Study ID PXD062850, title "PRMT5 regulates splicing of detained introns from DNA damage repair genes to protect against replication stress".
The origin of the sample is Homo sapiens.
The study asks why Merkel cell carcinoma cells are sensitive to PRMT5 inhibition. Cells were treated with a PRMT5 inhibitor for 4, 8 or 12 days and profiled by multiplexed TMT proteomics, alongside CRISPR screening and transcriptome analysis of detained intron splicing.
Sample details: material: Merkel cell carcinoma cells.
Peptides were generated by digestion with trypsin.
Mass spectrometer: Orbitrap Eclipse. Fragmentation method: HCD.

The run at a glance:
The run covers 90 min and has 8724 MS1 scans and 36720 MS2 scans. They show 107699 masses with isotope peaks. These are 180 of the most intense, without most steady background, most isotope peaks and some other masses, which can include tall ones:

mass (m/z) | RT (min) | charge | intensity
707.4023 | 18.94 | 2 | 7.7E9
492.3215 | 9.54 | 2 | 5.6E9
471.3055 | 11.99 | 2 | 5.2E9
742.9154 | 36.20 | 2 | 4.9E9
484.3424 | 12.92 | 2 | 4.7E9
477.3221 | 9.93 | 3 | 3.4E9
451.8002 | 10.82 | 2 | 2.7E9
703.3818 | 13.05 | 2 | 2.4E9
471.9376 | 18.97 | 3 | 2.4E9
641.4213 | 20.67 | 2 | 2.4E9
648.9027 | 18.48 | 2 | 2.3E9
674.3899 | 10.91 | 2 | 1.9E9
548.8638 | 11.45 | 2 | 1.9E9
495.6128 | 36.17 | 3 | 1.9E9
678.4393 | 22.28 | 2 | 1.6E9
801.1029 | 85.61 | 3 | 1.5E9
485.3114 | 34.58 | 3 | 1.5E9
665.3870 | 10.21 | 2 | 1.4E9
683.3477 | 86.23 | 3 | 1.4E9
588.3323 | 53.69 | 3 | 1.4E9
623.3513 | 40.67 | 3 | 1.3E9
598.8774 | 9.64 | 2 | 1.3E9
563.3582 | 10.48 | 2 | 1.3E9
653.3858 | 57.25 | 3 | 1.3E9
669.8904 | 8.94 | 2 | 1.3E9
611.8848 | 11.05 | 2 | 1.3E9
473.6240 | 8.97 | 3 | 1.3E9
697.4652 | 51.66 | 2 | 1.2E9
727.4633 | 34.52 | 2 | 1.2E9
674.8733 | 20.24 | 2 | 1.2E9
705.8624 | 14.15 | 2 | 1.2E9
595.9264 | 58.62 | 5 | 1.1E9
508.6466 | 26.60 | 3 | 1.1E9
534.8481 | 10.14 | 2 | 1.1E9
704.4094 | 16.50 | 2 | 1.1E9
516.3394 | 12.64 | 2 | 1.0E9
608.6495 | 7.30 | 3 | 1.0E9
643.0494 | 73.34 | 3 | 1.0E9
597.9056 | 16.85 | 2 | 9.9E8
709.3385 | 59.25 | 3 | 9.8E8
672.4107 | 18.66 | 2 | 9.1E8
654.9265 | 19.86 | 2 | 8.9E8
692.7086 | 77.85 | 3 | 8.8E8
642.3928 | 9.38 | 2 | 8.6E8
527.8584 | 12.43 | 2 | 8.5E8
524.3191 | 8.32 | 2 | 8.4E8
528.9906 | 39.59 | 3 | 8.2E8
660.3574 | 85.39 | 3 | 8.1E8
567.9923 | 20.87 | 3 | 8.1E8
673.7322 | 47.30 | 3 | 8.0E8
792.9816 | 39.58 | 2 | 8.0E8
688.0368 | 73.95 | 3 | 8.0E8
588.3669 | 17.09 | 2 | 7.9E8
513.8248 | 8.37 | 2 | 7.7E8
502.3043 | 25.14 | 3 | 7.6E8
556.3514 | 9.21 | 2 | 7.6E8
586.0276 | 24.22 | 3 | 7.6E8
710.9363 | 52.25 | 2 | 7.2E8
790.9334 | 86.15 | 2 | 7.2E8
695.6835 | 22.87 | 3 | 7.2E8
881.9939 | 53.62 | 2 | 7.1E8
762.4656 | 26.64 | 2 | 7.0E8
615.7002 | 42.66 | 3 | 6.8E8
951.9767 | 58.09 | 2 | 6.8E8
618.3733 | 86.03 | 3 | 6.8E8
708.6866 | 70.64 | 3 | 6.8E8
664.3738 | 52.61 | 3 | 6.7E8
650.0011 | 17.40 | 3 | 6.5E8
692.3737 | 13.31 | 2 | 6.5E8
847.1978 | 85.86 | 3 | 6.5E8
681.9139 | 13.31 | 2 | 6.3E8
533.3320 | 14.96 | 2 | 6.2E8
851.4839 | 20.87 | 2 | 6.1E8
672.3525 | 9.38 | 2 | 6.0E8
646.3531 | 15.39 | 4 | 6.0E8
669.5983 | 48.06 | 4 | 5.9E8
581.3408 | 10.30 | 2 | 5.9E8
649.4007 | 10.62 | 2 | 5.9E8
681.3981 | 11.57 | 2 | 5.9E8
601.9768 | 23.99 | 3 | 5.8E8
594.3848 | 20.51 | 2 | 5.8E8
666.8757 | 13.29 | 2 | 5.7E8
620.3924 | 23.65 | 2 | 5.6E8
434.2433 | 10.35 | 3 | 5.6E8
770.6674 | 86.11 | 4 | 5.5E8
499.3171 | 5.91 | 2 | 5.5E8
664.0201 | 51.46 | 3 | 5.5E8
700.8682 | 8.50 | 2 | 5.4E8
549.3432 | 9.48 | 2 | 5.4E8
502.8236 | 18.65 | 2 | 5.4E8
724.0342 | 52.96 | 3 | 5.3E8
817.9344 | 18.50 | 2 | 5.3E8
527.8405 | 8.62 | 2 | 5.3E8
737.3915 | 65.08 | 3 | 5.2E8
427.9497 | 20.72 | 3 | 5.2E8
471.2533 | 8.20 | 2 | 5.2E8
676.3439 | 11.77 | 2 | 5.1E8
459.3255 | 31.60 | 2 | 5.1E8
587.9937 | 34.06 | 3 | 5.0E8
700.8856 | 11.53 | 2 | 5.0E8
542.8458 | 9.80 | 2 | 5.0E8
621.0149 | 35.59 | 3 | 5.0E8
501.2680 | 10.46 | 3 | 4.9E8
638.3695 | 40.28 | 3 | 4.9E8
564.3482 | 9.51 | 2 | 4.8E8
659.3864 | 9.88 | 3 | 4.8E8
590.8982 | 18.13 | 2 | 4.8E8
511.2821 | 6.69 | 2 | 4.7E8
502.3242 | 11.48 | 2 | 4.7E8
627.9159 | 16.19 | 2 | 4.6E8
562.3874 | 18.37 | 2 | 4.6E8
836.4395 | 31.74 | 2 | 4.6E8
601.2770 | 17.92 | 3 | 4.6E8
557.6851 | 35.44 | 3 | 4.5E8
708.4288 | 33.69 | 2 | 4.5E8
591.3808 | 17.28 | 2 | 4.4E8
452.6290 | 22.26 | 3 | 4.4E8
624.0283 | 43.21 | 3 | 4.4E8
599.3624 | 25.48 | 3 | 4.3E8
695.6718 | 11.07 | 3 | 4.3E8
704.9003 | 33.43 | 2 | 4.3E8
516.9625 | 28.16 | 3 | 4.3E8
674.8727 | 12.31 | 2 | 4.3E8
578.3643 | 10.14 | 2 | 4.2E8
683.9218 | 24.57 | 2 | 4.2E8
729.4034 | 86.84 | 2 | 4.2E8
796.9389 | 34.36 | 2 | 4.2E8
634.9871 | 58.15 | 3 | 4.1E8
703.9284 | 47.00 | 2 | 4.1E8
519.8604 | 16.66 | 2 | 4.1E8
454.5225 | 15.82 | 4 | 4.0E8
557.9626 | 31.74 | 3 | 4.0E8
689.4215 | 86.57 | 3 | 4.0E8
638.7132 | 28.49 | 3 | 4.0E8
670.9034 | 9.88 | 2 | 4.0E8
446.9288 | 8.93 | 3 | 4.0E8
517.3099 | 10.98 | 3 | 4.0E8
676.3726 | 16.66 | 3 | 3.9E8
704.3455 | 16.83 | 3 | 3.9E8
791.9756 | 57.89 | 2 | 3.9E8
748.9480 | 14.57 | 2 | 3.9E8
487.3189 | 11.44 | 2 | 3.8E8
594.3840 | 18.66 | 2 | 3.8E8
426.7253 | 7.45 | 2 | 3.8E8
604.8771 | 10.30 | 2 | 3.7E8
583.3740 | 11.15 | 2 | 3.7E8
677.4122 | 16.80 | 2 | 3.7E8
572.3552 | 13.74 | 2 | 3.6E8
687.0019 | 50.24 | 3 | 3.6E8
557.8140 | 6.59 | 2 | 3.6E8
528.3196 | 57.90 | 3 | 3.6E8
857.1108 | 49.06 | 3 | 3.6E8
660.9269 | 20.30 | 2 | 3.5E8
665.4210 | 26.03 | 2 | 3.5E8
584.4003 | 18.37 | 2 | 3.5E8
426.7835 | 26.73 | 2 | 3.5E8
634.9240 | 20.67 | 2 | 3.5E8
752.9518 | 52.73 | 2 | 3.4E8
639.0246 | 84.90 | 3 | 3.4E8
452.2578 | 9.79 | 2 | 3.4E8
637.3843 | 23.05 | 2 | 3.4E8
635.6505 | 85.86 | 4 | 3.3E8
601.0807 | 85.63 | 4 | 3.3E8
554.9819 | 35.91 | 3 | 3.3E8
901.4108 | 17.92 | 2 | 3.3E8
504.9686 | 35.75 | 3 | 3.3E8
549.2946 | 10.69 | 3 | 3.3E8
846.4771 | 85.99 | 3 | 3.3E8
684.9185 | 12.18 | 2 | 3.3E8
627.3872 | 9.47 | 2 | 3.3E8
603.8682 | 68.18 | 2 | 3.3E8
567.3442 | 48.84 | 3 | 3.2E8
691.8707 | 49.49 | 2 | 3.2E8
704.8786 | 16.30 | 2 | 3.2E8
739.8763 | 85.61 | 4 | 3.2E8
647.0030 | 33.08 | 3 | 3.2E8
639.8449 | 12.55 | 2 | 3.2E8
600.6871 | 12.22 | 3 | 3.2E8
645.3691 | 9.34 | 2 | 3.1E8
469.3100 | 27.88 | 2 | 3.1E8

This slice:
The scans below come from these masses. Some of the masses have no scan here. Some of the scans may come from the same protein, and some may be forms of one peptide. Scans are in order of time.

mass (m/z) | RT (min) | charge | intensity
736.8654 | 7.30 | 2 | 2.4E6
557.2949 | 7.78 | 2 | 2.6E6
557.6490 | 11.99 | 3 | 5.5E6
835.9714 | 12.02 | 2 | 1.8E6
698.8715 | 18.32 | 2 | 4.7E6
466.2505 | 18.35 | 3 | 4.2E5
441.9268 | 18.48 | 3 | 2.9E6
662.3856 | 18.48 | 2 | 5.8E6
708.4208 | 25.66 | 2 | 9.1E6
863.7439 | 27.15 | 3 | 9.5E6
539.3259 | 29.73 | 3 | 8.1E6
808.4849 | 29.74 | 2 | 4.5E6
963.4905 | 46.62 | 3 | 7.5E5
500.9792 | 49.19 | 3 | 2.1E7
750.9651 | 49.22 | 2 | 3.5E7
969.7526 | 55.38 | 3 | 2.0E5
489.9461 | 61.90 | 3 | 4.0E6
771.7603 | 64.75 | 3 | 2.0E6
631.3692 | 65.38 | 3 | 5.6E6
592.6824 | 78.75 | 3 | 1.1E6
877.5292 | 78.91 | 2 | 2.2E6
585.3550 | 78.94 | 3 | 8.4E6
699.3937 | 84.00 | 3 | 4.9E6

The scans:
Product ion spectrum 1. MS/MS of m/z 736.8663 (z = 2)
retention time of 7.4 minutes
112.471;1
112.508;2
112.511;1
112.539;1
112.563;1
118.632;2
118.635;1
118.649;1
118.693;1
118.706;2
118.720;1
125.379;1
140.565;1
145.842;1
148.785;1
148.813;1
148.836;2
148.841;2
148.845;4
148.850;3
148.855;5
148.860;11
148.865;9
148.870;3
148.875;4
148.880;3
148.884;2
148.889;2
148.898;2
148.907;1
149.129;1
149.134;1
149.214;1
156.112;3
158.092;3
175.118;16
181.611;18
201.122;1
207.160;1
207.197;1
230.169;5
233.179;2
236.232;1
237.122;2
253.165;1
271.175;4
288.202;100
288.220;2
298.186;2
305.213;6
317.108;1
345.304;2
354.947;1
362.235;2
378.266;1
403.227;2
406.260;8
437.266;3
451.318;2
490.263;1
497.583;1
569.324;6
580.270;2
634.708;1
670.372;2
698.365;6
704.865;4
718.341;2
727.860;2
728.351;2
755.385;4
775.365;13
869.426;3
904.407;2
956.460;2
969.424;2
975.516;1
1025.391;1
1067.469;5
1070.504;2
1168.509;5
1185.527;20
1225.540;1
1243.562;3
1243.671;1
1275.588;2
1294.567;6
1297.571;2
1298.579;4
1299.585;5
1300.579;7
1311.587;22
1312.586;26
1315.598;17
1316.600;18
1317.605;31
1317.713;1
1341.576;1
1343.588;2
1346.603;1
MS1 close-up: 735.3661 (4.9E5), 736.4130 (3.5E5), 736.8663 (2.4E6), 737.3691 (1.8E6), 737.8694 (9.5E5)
Match: not identified

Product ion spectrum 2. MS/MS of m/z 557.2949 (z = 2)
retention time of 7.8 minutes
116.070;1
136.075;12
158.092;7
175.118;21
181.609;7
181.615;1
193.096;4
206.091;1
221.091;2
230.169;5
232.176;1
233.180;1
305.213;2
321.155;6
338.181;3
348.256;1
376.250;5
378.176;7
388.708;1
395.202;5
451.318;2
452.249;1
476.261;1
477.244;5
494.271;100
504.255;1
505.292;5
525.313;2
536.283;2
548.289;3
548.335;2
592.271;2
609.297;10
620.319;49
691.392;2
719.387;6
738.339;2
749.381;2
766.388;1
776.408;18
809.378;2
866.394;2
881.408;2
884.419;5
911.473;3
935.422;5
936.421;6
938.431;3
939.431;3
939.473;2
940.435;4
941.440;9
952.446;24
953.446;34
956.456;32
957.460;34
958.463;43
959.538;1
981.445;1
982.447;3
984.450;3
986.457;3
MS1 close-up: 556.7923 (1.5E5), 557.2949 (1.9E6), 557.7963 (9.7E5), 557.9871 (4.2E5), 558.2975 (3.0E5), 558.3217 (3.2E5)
Match: (+304.21)-AEDVGYR
Confidence: confident, 99%
Labelled peaks: immonium Y (136.075), y1-NH3 (158.092), y1 (175.118), internal-GY-CO (193.096), internal-GY (221.091), intact tag (305.213), y2-NH3 (321.155), y2 (338.181), a1 (348.256), b1 (376.250), y3-NH3 (378.176), y3 (395.202), y4-H2O (476.261), y4-NH3 (477.244), y4 (494.271), b2 (505.292), precursor-H2O^2 (548.289), y5-NH3 (592.271), y5 (609.297), b3 (620.319), a4 (691.392), b4 (719.387), y6 (738.339), b5 (776.408), a6 (911.473), b6 (939.473)

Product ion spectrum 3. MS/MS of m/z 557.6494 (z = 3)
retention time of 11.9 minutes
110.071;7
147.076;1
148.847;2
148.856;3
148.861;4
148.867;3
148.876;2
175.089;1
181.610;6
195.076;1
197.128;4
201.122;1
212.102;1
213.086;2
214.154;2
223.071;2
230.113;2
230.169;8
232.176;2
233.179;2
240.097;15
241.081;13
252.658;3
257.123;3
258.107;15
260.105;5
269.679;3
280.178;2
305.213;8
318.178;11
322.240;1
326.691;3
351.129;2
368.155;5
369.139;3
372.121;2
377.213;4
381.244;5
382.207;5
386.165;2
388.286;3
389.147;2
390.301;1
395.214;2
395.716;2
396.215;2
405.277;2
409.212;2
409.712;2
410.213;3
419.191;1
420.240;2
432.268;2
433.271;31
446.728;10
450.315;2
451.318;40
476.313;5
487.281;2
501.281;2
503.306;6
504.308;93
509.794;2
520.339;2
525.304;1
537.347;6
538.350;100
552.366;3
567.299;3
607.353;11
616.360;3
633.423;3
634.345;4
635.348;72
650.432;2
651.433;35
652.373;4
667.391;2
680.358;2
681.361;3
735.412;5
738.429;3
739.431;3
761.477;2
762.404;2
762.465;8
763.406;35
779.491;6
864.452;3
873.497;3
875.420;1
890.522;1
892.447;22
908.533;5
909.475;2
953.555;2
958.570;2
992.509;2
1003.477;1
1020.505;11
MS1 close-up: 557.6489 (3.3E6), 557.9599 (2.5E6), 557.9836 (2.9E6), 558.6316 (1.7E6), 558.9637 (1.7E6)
Match: (+304.21)-QAMQEQLSK(+304.21)
Confidence: confident, 99%
Labelled peaks: internal-LS (201.122), internal-QE-CO (230.113), internal-QE-H2O (240.097), internal-QE (258.107), internal-MQ (260.105), y2^2 (269.679), intact tag (305.213), internal-QEQ-H2O (368.155), y4-H2O^2 (381.244), internal-QEQ (386.165), internal-MQE (389.147), a1 (405.277), b1 (433.271), y1 (451.318), a2 (476.313), b2-NH3 (487.281), b2 (504.308), y6-H2O^2 (509.794), y2-H2O (520.339), y2 (538.350), a3 (607.353), y3-H2O (633.423), b3 (635.348), y3 (651.433), a4 (735.412), y4-H2O (761.477), y4-NH3 (762.465), b4 (763.406), y4 (779.491), a5 (864.452), b5-NH3 (875.420), y5-H2O (890.522), b5 (892.447), y5 (908.533), a6 (992.509), b6-NH3 (1003.477), b6 (1020.505)

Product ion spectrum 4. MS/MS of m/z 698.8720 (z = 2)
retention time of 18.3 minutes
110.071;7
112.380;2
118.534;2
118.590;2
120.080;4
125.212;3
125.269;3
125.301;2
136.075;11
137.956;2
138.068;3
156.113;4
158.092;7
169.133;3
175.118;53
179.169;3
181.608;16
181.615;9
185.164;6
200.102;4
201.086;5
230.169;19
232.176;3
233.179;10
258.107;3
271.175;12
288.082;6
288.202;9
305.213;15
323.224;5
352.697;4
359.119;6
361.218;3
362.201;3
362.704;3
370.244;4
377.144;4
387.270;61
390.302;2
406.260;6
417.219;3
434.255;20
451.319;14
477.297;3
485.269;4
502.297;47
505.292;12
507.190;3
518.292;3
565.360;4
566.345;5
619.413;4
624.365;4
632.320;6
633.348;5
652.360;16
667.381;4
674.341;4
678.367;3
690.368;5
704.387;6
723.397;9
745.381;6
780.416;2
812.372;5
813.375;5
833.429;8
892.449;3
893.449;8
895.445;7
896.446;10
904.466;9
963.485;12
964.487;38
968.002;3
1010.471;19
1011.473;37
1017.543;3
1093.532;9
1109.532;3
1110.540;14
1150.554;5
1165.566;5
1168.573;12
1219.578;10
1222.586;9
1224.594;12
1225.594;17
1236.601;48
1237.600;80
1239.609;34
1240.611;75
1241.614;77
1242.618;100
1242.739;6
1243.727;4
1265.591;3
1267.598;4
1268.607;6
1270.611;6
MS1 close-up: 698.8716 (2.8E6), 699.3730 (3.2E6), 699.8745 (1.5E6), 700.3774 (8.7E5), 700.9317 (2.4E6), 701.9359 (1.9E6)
Match: (+304.21)-EAFAGDDVIR
Confidence: confident, 99%
Labelled peaks: immonium F (120.080), y1-NH3 (158.092), y1 (175.118), y2-NH3 (271.175), internal-GDD (288.082), y2 (288.202), intact tag (305.213), internal-AGDD (359.119), y3-NH3 (370.244), y3 (387.270), a1 (406.260), b1 (434.255), a2 (477.297), y4-NH3 (485.269), y4 (502.297), b2 (505.292), a3 (624.365), b3 (652.360), y6 (674.341), b4 (723.397), y7 (745.381), b5 (780.416), y8 (892.449), b6 (895.445), y9 (963.485), b7 (1010.471), b8 (1109.532)

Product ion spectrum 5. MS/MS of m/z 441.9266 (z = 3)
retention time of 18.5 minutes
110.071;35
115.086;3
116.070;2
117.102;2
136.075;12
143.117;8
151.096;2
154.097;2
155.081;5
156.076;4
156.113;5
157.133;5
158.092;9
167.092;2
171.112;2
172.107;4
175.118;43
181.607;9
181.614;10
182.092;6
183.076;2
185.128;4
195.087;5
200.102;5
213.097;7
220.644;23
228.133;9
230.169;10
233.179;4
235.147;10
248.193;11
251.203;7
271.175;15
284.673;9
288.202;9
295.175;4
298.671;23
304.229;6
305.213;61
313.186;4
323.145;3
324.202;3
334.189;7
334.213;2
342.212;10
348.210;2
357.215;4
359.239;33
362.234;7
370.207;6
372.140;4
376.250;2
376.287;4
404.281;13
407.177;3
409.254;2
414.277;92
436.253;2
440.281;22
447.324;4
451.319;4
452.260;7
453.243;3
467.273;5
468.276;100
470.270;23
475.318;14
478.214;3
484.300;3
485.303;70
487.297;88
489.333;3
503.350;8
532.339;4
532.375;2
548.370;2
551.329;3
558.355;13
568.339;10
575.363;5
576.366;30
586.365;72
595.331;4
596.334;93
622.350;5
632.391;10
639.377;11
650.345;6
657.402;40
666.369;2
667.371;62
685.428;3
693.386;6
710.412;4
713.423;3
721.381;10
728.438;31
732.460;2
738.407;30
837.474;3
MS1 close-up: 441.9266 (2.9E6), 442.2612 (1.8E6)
Match: (+304.21)-YQAAVQALR
Confidence: confident, 99%
Labelled peaks: immonium Y (136.075), internal-AV-CO (143.117), internal-AL-CO (157.133), y1-NH3 (158.092), internal-AV (171.112), internal-QA-CO (172.107), y1 (175.118), internal-AL (185.128), internal-QA (200.102), internal-VQ (228.133), y2-NH3 (271.175), y2 (288.202), intact tag (305.213), internal-QAL (313.186), y3-NH3 (342.212), y3 (359.239), internal-QAAV (370.207), precursor-NH3^3 (436.253), a1 (440.281), b1 (468.276), y4-NH3 (470.270), y4 (487.297), a2 (568.339), y5 (586.365), b2 (596.334), a3 (639.377), b3-NH3 (650.345), y6 (657.402), b3 (667.371), a4 (710.412), b4-NH3 (721.381), y7 (728.438), b4 (738.407), b5 (837.474)

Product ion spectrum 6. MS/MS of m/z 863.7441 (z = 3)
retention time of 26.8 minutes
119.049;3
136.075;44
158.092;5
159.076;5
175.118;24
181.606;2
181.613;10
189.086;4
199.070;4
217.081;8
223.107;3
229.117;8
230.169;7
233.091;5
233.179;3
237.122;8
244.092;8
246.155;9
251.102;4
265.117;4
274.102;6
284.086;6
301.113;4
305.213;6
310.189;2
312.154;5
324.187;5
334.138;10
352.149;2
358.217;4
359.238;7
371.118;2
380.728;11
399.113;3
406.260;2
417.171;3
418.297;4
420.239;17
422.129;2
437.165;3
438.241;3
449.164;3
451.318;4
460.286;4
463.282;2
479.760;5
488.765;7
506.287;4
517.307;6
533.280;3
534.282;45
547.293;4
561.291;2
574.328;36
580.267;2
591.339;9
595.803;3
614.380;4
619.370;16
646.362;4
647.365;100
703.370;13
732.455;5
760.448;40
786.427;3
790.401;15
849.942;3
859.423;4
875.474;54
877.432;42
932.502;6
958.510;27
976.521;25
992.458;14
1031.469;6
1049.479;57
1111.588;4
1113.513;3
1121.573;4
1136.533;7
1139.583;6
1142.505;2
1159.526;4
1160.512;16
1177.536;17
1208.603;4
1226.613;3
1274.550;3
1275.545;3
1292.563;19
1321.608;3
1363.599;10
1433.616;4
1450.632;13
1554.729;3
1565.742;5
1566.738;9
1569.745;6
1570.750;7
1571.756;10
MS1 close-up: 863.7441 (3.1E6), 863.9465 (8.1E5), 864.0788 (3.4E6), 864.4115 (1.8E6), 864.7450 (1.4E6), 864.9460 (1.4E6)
Match: (+304.21)-DNLLDTYSADQGDSSEGGTLAR
Confidence: confident, 99%
Labelled peaks: immonium Y (136.075), y1-NH3 (158.092), internal-SA (159.076), y1 (175.118), internal-DT-CO (189.086), internal-DT-H2O (199.070), internal-DT (217.081), internal-YS-CO (223.107), internal-LD (229.117), internal-YS-H2O (233.091), internal-TY-CO (237.122), internal-DQ (244.092), y2 (246.155), internal-YS (251.102), internal-TY (265.117), internal-SAD (274.102), internal-DQG (301.113), intact tag (305.213), internal-TYS-H2O (334.138), internal-TYS (352.149), y3 (359.238), b1 (420.239), internal-YSAD (437.165), y4 (460.286), a2 (506.287), y5 (517.307), b2 (534.282), y6 (574.328), y12-H2O^2 (580.267), a3 (619.370), b3 (647.365), y7 (703.370), a4 (732.455), b4 (760.448), y8 (790.401), y9-H2O (859.423), b5 (875.474), y9 (877.432), b6-H2O (958.510), b6 (976.521), y10 (992.458), y11-H2O (1031.469), y11 (1049.479), a7 (1111.588), b7-H2O (1121.573), b7 (1139.583), y12-H2O (1159.526), y12-NH3 (1160.512), y12 (1177.536), b8-H2O (1208.603), b8 (1226.613), y13-H2O (1274.550), y13-NH3 (1275.545), y13 (1292.563), y14 (1363.599), y15-NH3 (1433.616), y15 (1450.632)

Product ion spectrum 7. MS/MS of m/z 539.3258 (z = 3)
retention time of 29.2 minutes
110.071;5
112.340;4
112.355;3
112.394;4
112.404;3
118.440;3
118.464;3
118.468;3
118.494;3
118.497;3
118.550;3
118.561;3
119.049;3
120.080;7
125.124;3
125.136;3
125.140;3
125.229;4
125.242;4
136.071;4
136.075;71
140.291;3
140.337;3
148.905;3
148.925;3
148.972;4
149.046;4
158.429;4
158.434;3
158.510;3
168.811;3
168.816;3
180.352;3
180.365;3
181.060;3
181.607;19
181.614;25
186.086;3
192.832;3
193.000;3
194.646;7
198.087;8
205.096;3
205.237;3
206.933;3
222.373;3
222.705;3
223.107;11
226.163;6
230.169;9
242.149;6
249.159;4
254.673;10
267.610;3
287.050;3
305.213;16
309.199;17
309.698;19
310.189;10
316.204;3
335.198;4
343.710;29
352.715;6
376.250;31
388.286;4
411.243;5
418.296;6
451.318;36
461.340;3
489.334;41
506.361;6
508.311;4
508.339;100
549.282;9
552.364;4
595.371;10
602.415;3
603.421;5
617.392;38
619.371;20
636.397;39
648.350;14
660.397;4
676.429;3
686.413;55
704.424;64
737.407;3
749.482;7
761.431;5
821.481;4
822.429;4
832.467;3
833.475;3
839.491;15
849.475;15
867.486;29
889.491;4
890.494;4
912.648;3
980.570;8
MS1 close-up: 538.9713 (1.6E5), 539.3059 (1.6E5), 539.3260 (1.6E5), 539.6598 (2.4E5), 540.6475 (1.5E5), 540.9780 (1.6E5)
Match: (+304.21)-ALQSYIQGK(+304.21)
Confidence: confident, 99%
Labelled peaks: immonium Y (136.075), internal-QG (186.086), y1^2 (226.163), internal-LQ (242.149), y2^2 (254.673), intact tag (305.213), y3-NH3^2 (310.189), b1 (376.250), y1 (451.318), a2 (461.340), b2 (489.334), y2 (508.339), b3 (617.392), y3-NH3 (619.371), y3 (636.397), a4 (676.429), b4-H2O (686.413), b4 (704.424), y4 (749.482), a5 (839.491), b5-H2O (849.475), b5 (867.486), b6 (980.570)

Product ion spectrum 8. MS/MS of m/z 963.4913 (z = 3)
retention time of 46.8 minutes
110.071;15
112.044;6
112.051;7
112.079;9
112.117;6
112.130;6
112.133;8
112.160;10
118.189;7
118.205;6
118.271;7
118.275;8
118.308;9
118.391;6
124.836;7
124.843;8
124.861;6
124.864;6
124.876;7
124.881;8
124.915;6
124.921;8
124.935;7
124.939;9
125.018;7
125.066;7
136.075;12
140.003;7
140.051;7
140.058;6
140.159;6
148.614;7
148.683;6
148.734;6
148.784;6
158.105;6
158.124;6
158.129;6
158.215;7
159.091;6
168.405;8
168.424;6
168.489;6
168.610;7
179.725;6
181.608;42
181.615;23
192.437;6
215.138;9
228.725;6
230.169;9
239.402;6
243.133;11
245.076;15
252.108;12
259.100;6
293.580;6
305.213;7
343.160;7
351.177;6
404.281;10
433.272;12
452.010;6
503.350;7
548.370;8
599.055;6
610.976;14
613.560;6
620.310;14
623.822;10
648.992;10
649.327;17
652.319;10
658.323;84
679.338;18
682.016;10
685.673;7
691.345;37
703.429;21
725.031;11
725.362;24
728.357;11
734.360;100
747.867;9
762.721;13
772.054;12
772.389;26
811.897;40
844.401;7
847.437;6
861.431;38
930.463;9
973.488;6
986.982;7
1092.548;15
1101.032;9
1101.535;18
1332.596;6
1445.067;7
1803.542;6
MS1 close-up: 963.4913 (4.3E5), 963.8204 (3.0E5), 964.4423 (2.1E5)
Match: (+304.21)-VVAEMEEHQHQVHNVEIVVLED via the M+1 peak
Confidence: probable, 85%
Close rivals: none of these - unlikely, 15%
Labelled peaks: immonium H (110.071), y2-H2O (245.076), intact tag (305.213), b1 (404.281), b2 (503.350), b9^2 (679.338), b4 (703.429), b10^2 (747.867), b11^2 (811.897), b12^2 (861.431), b14^2 (986.982), b7 (1092.548), b16^2 (1101.032), b16^2+i (1101.535)

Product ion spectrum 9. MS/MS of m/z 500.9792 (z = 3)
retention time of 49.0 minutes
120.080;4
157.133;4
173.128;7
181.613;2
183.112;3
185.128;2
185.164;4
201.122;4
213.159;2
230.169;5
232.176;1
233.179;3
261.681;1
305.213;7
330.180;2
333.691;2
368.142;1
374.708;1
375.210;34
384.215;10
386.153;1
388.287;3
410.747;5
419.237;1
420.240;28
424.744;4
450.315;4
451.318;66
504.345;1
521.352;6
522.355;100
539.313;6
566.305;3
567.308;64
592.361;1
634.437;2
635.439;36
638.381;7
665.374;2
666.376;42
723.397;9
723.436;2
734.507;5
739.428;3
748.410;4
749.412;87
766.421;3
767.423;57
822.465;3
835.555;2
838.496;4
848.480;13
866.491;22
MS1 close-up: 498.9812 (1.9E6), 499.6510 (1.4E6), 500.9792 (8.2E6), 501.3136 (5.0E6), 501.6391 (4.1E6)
Match: (+304.21)-DFVTVLAK(+304.21)
Confidence: confident, 99%
Labelled peaks: immonium F (120.080), internal-LA-CO (157.133), internal-VT-CO (173.128), internal-VT-H2O (183.112), internal-LA (185.128), internal-VL-CO (185.164), internal-VT (201.122), internal-VL (213.159), y2^2 (261.681), intact tag (305.213), b1 (420.240), y1 (451.318), y2-H2O (504.345), y2 (522.355), a2 (539.313), b2 (567.308), y3 (635.439), a3 (638.381), b3 (666.376), y4 (734.507), a4 (739.428), b4-H2O (749.412), b4 (767.423), y5 (835.555), a5 (838.496), b5-H2O (848.480), b5 (866.491)

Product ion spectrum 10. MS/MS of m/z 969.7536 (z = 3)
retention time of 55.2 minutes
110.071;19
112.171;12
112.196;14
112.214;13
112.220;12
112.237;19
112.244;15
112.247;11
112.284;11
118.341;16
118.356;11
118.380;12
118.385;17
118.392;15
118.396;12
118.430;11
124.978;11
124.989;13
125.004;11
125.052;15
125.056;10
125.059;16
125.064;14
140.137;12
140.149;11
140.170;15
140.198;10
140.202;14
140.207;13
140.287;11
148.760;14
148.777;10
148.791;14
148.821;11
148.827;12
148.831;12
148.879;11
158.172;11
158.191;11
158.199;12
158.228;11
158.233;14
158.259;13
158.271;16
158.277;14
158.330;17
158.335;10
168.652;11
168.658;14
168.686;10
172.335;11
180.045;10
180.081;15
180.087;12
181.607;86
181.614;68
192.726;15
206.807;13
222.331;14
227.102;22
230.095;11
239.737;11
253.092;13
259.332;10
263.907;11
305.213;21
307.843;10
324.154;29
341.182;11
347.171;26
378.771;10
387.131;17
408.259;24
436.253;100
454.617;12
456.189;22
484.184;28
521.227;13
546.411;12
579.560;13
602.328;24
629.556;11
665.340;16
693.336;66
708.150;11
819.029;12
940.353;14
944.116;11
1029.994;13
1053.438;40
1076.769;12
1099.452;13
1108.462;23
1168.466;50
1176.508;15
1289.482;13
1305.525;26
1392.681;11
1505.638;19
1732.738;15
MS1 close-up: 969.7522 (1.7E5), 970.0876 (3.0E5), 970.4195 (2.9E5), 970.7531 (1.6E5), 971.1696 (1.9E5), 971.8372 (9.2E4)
Match: (+304.21)-MPC(+57.02)PPEC(+57.02)PESLHDLMC(+57.02)QC(+57.02)WR
Confidence: probable, 90%
Labelled peaks: immonium H (110.071), intact tag (305.213), internal-PPE (324.154), internal-PEC(+57.02) (387.131), a1 (408.259), b1 (436.253), internal-C(+57.02)PPE (484.184), y3 (521.227), a3 (665.340), b3 (693.336), y6 (940.353), y7 (1053.438), y17-NH3^2 (1099.452), y8 (1168.466), b7 (1176.508), y9 (1305.525), y11 (1505.638)

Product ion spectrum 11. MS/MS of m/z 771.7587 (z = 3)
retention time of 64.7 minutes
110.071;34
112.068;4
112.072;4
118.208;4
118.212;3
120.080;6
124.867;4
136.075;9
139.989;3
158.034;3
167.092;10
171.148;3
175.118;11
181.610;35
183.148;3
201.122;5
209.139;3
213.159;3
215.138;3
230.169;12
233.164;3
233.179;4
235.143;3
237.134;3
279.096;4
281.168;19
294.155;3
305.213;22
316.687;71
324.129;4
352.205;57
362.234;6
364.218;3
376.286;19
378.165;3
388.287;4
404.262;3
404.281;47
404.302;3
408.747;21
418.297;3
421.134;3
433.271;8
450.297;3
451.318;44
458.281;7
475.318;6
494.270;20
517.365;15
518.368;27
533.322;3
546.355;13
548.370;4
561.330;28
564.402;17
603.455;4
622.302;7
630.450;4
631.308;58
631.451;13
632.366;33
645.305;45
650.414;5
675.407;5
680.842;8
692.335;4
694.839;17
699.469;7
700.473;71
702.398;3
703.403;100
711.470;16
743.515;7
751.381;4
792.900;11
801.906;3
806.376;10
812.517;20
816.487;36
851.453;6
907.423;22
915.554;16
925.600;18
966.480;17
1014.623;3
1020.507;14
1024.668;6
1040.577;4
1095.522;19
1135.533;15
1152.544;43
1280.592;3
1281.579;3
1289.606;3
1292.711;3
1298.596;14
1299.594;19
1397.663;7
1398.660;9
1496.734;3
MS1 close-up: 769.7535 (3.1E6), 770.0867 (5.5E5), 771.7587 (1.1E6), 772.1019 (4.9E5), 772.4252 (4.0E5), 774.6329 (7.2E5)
Match: (+304.21)-GLASW(+31.99)DEGHVLTFLK(+304.21)
Confidence: probable, 90%
Labelled peaks: immonium H (110.071), immonium F (120.080), internal-GHV (294.155), intact tag (305.213), internal-EGH (324.129), b1 (362.234), internal-SW(+31.99)D (421.134), y1 (451.318), b2 (475.318), b3 (546.355), y2 (564.402), b9^2 (645.305), b10^2 (694.839), y3 (711.470), b11^2 (751.381), b12-H2O^2 (792.900), b12^2 (801.906), y4 (812.517), b5 (851.453), y5 (925.600), b6 (966.480), y6 (1024.668), b7 (1095.522), b8 (1152.544), b9 (1289.606)

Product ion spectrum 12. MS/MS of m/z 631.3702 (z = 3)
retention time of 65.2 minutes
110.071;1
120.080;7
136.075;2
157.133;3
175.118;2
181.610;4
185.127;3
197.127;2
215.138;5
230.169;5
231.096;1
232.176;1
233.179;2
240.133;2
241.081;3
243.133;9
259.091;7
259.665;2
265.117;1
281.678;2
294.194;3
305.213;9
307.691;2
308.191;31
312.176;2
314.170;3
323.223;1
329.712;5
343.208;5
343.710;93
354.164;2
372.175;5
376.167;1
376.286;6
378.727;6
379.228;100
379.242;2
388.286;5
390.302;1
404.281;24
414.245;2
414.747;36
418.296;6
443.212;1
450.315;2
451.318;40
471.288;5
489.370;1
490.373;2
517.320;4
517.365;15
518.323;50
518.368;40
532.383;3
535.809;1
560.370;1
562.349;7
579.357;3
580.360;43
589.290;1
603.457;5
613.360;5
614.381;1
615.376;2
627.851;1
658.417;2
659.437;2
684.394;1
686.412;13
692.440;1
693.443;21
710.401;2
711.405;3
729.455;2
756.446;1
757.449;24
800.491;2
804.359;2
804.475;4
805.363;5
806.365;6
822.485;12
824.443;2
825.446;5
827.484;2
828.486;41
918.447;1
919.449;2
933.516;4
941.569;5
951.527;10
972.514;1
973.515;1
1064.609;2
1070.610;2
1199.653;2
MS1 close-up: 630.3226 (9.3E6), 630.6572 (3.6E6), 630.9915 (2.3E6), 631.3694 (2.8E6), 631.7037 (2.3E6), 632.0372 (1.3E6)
Match: (+304.21)-VNPAAALEELEK(+304.21)
Confidence: confident, 99%
Labelled peaks: internal-PAA (240.133), y2-H2O^2 (281.678), intact tag (305.213), internal-ALE (314.170), internal-LEE-H2O (354.164), internal-LEE (372.175), a1 (376.286), b1 (404.281), internal-ALEE (443.212), y1 (451.318), b2 (518.323), y2-H2O (562.349), y2 (580.360), b3 (615.376), a4 (658.417), b4 (686.412), y3 (693.443), a5 (729.455), b5 (757.449), a6 (800.491), y4-H2O (804.475), y4 (822.485), b6 (828.486), y5-H2O (933.516), b7 (941.569), y5 (951.527), y6 (1064.609), b8 (1070.610), b9 (1199.653)

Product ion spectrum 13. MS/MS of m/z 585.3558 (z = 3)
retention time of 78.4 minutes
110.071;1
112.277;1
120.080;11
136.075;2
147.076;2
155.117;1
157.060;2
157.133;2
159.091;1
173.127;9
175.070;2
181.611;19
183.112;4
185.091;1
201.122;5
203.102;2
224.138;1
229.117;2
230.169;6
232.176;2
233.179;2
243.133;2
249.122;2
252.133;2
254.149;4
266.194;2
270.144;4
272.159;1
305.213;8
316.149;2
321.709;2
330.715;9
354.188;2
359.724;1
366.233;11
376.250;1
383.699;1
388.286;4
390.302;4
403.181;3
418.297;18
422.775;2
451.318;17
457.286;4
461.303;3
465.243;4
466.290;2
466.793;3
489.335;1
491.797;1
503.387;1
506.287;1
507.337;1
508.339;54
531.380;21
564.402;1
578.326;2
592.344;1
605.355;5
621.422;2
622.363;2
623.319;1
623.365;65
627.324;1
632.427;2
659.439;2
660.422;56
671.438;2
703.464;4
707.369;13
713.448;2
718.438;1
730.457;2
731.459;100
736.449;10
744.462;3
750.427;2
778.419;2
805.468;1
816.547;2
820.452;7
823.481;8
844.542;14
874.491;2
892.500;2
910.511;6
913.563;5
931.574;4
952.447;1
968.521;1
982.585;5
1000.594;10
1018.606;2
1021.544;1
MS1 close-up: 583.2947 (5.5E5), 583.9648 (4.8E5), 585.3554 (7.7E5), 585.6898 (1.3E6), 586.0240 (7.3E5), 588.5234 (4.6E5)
Match: (+304.21)-LLEAISSLDGK(+304.21)
Confidence: confident, 99%
Labelled peaks: internal-SS-CO (147.076), internal-SS-H2O (157.060), internal-IS-CO (173.127), internal-SS (175.070), internal-IS-H2O (183.112), internal-IS (201.122), internal-LD (229.117), internal-LE (243.133), internal-AIS-H2O (254.149), internal-AIS (272.159), intact tag (305.213), internal-SLD (316.149), y4-H2O^2 (359.724), a1 (390.302), internal-SSLD (403.181), b1 (418.297), y1 (451.318), a2 (503.387), y2 (508.339), b2 (531.380), y3-H2O (605.355), y3 (623.365), a3 (632.427), b3 (660.422), a4 (703.464), b4-H2O (713.448), y4-H2O (718.438), b4 (731.459), y4 (736.449), y5-H2O (805.468), a5 (816.547), y5 (823.481), b5 (844.542), y6-H2O (892.500), y6 (910.511), b6-H2O (913.563), b6 (931.574), b7-H2O (1000.594), b7 (1018.606)

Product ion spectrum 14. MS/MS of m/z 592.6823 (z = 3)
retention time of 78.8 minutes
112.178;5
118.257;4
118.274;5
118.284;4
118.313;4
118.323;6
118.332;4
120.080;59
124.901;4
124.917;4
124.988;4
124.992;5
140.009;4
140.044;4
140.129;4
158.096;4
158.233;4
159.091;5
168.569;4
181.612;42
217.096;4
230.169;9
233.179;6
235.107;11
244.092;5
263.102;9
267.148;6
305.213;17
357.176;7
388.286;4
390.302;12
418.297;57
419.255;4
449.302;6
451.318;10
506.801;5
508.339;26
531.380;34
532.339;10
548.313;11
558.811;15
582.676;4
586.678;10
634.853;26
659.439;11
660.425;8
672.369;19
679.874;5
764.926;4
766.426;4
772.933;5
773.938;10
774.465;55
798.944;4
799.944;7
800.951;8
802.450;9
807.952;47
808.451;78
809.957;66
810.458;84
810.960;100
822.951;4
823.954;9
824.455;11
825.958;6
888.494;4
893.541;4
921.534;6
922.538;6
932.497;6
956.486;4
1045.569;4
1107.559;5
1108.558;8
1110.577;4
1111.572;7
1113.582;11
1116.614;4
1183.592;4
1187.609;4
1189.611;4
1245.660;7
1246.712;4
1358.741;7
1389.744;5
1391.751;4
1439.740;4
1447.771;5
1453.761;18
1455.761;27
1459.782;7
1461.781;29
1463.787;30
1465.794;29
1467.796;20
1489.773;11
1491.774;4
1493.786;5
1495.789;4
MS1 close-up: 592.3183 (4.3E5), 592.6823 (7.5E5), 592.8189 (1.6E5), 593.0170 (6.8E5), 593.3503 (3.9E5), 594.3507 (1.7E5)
Against scan 13, this peptide measures about 21.98 Da heavier. Recurring here: that scan's b1, b2, b3, y1 and y2. Moved by the same mass: scan 13's y6 to 932.497.
Match: (+304.21)-LLEAISSLDGK(+304.21) plus a sodium ion in place of a proton (+21.982 Da), site not determined
Confidence: probable, 90%
Labelled peaks: intact tag (305.213), a1 (390.302), b1 (418.297), y1 (451.318), y2 (508.339), b2 (531.380), y8^2 (558.811), precursor-H2O^3 (586.678), b3 (660.425), y10^2 (679.874), y6 (932.497), y7 (1045.569), y8 (1116.614), y9 (1245.660), y10 (1358.741)

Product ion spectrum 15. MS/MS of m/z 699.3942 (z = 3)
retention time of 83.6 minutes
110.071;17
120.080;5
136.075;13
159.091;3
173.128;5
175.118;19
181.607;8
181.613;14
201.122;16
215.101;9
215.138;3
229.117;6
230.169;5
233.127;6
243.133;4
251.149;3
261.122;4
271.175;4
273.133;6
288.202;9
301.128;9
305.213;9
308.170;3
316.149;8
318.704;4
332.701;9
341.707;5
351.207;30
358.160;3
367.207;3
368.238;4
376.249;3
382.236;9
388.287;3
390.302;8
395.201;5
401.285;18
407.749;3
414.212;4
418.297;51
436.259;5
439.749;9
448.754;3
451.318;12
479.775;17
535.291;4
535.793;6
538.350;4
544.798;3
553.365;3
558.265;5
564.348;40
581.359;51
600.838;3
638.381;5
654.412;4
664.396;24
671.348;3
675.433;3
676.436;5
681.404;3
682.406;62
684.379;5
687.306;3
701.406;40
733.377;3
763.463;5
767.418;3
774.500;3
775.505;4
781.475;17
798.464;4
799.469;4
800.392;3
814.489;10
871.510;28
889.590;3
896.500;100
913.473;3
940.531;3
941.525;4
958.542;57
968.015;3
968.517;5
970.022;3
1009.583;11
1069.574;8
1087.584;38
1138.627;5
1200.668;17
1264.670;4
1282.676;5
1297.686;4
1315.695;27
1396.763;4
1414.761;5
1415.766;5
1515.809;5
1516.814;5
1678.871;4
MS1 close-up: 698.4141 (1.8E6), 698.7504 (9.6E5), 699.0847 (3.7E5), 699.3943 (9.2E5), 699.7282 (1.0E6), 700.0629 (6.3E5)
Match: (+304.21)-LYTVDLESGLHYLLR
Confidence: confident, 99%
Labelled peaks: immonium H (110.071), immonium Y (136.075), internal-TV-CO (173.128), y1 (175.118), internal-TV (201.122), internal-VD (215.101), internal-LE-CO (215.138), internal-DL (229.117), internal-LE (243.133), internal-LH (251.149), y2-NH3 (271.175), internal-HY-CO (273.133), y2 (288.202), internal-HY (301.128), intact tag (305.213), internal-GLH (308.170), internal-TVD (316.149), y5^2 (351.207), internal-DLE (358.160), a1 (390.302), internal-SGLH (395.201), y3 (401.285), y6^2 (407.749), internal-LHY (414.212), b1 (418.297), y7^2 (436.259), y8^2 (479.775), y9-H2O^2 (535.291), a2 (553.365), y4 (564.348), b2 (581.359), y10^2 (600.838), a3 (654.412), b3-H2O (664.396), b3 (682.406), y5-NH3 (684.379), y5 (701.406), b4-H2O (763.463), b4 (781.475), y6 (814.489), y7 (871.510), b5 (896.500), y8-H2O (940.531), y8-NH3 (941.525), y8 (958.542), b6 (1009.583), y9-H2O (1069.574), y9 (1087.584), b7 (1138.627), y10 (1200.668), b9-H2O (1264.670), b9 (1282.676), y11-H2O (1297.686), y11 (1315.695), y12-H2O (1396.763), y12 (1414.761), y12+i (1415.766), y13 (1515.809), y13+i (1516.814), y14 (1678.871)

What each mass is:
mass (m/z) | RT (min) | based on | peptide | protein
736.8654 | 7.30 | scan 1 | no label | -
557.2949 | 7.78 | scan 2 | (+304.21)-AEDVGYR | UTP14A
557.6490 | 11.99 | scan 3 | (+304.21)-QAMQEQLSK(+304.21) | UTP14A
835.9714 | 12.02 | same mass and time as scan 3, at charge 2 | (+304.21)-QAMQEQLSK(+304.21) | UTP14A
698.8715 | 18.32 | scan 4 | (+304.21)-EAFAGDDVIR | UTP14A (or a close relative)
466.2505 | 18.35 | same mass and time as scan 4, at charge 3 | (+304.21)-EAFAGDDVIR | UTP14A (or a close relative)
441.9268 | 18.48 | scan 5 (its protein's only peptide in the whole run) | (+304.21)-YQAAVQALR | SHMT1 (rests on one peptide)
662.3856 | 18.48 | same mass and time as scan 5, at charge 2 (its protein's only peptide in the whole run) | (+304.21)-YQAAVQALR | SHMT1 (rests on one peptide)
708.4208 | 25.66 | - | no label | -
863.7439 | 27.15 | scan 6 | (+304.21)-DNLLDTYSADQGDSSEGGTLAR | QSOX2
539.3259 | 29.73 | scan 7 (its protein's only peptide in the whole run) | (+304.21)-ALQSYIQGK(+304.21) | PXMP4 (rests on one peptide)
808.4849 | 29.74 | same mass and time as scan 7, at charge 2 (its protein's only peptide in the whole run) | (+304.21)-ALQSYIQGK(+304.21) | PXMP4 (rests on one peptide)
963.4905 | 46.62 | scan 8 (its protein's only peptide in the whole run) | (+304.21)-VVAEMEEHQHQVHNVEIVVLED via the M+1 peak | GMEB1 (rests on one peptide)
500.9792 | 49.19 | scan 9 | (+304.21)-DFVTVLAK(+304.21) | QSOX2
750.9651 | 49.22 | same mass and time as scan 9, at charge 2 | (+304.21)-DFVTVLAK(+304.21) | QSOX2
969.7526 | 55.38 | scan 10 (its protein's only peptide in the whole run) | (+304.21)-MPC(+57.02)PPEC(+57.02)PESLHDLMC(+57.02)QC(+57.02)WR | SRC (rests on one peptide)
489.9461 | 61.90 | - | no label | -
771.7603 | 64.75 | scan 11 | (+304.21)-GLASW(+31.99)DEGHVLTFLK(+304.21) | QSOX2
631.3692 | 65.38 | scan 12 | (+304.21)-VNPAAALEELEK(+304.21) | UTP14A
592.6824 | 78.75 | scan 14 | (+304.21)-LLEAISSLDGK(+304.21) with a sodium ion in place of a proton (+21.982 Da); the site is not settled | UTP14A
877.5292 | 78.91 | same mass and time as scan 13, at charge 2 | (+304.21)-LLEAISSLDGK(+304.21) | UTP14A
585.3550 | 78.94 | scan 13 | (+304.21)-LLEAISSLDGK(+304.21) | UTP14A
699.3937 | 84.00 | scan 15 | (+304.21)-LYTVDLESGLHYLLR | QSOX2

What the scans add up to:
- Scans 2, 3, 4, 12, 13 and 14: 5 peptides of U3 small nucleolar RNA-associated protein 14 homolog A (UTP14A, Q9BVJ6). These scans cover residues 46-56, 274-285, 321-329, 597-606 and 734-740 of its 771 residues. 1 of the peptides could also come from a close relative.
- Scans 6, 9, 11 and 15: 4 peptides of Sulfhydryl oxidase 2 (QSOX2, Q6ZRP7). These scans cover residues 322-336, 355-362, 545-559 and 565-586 of its 698 residues.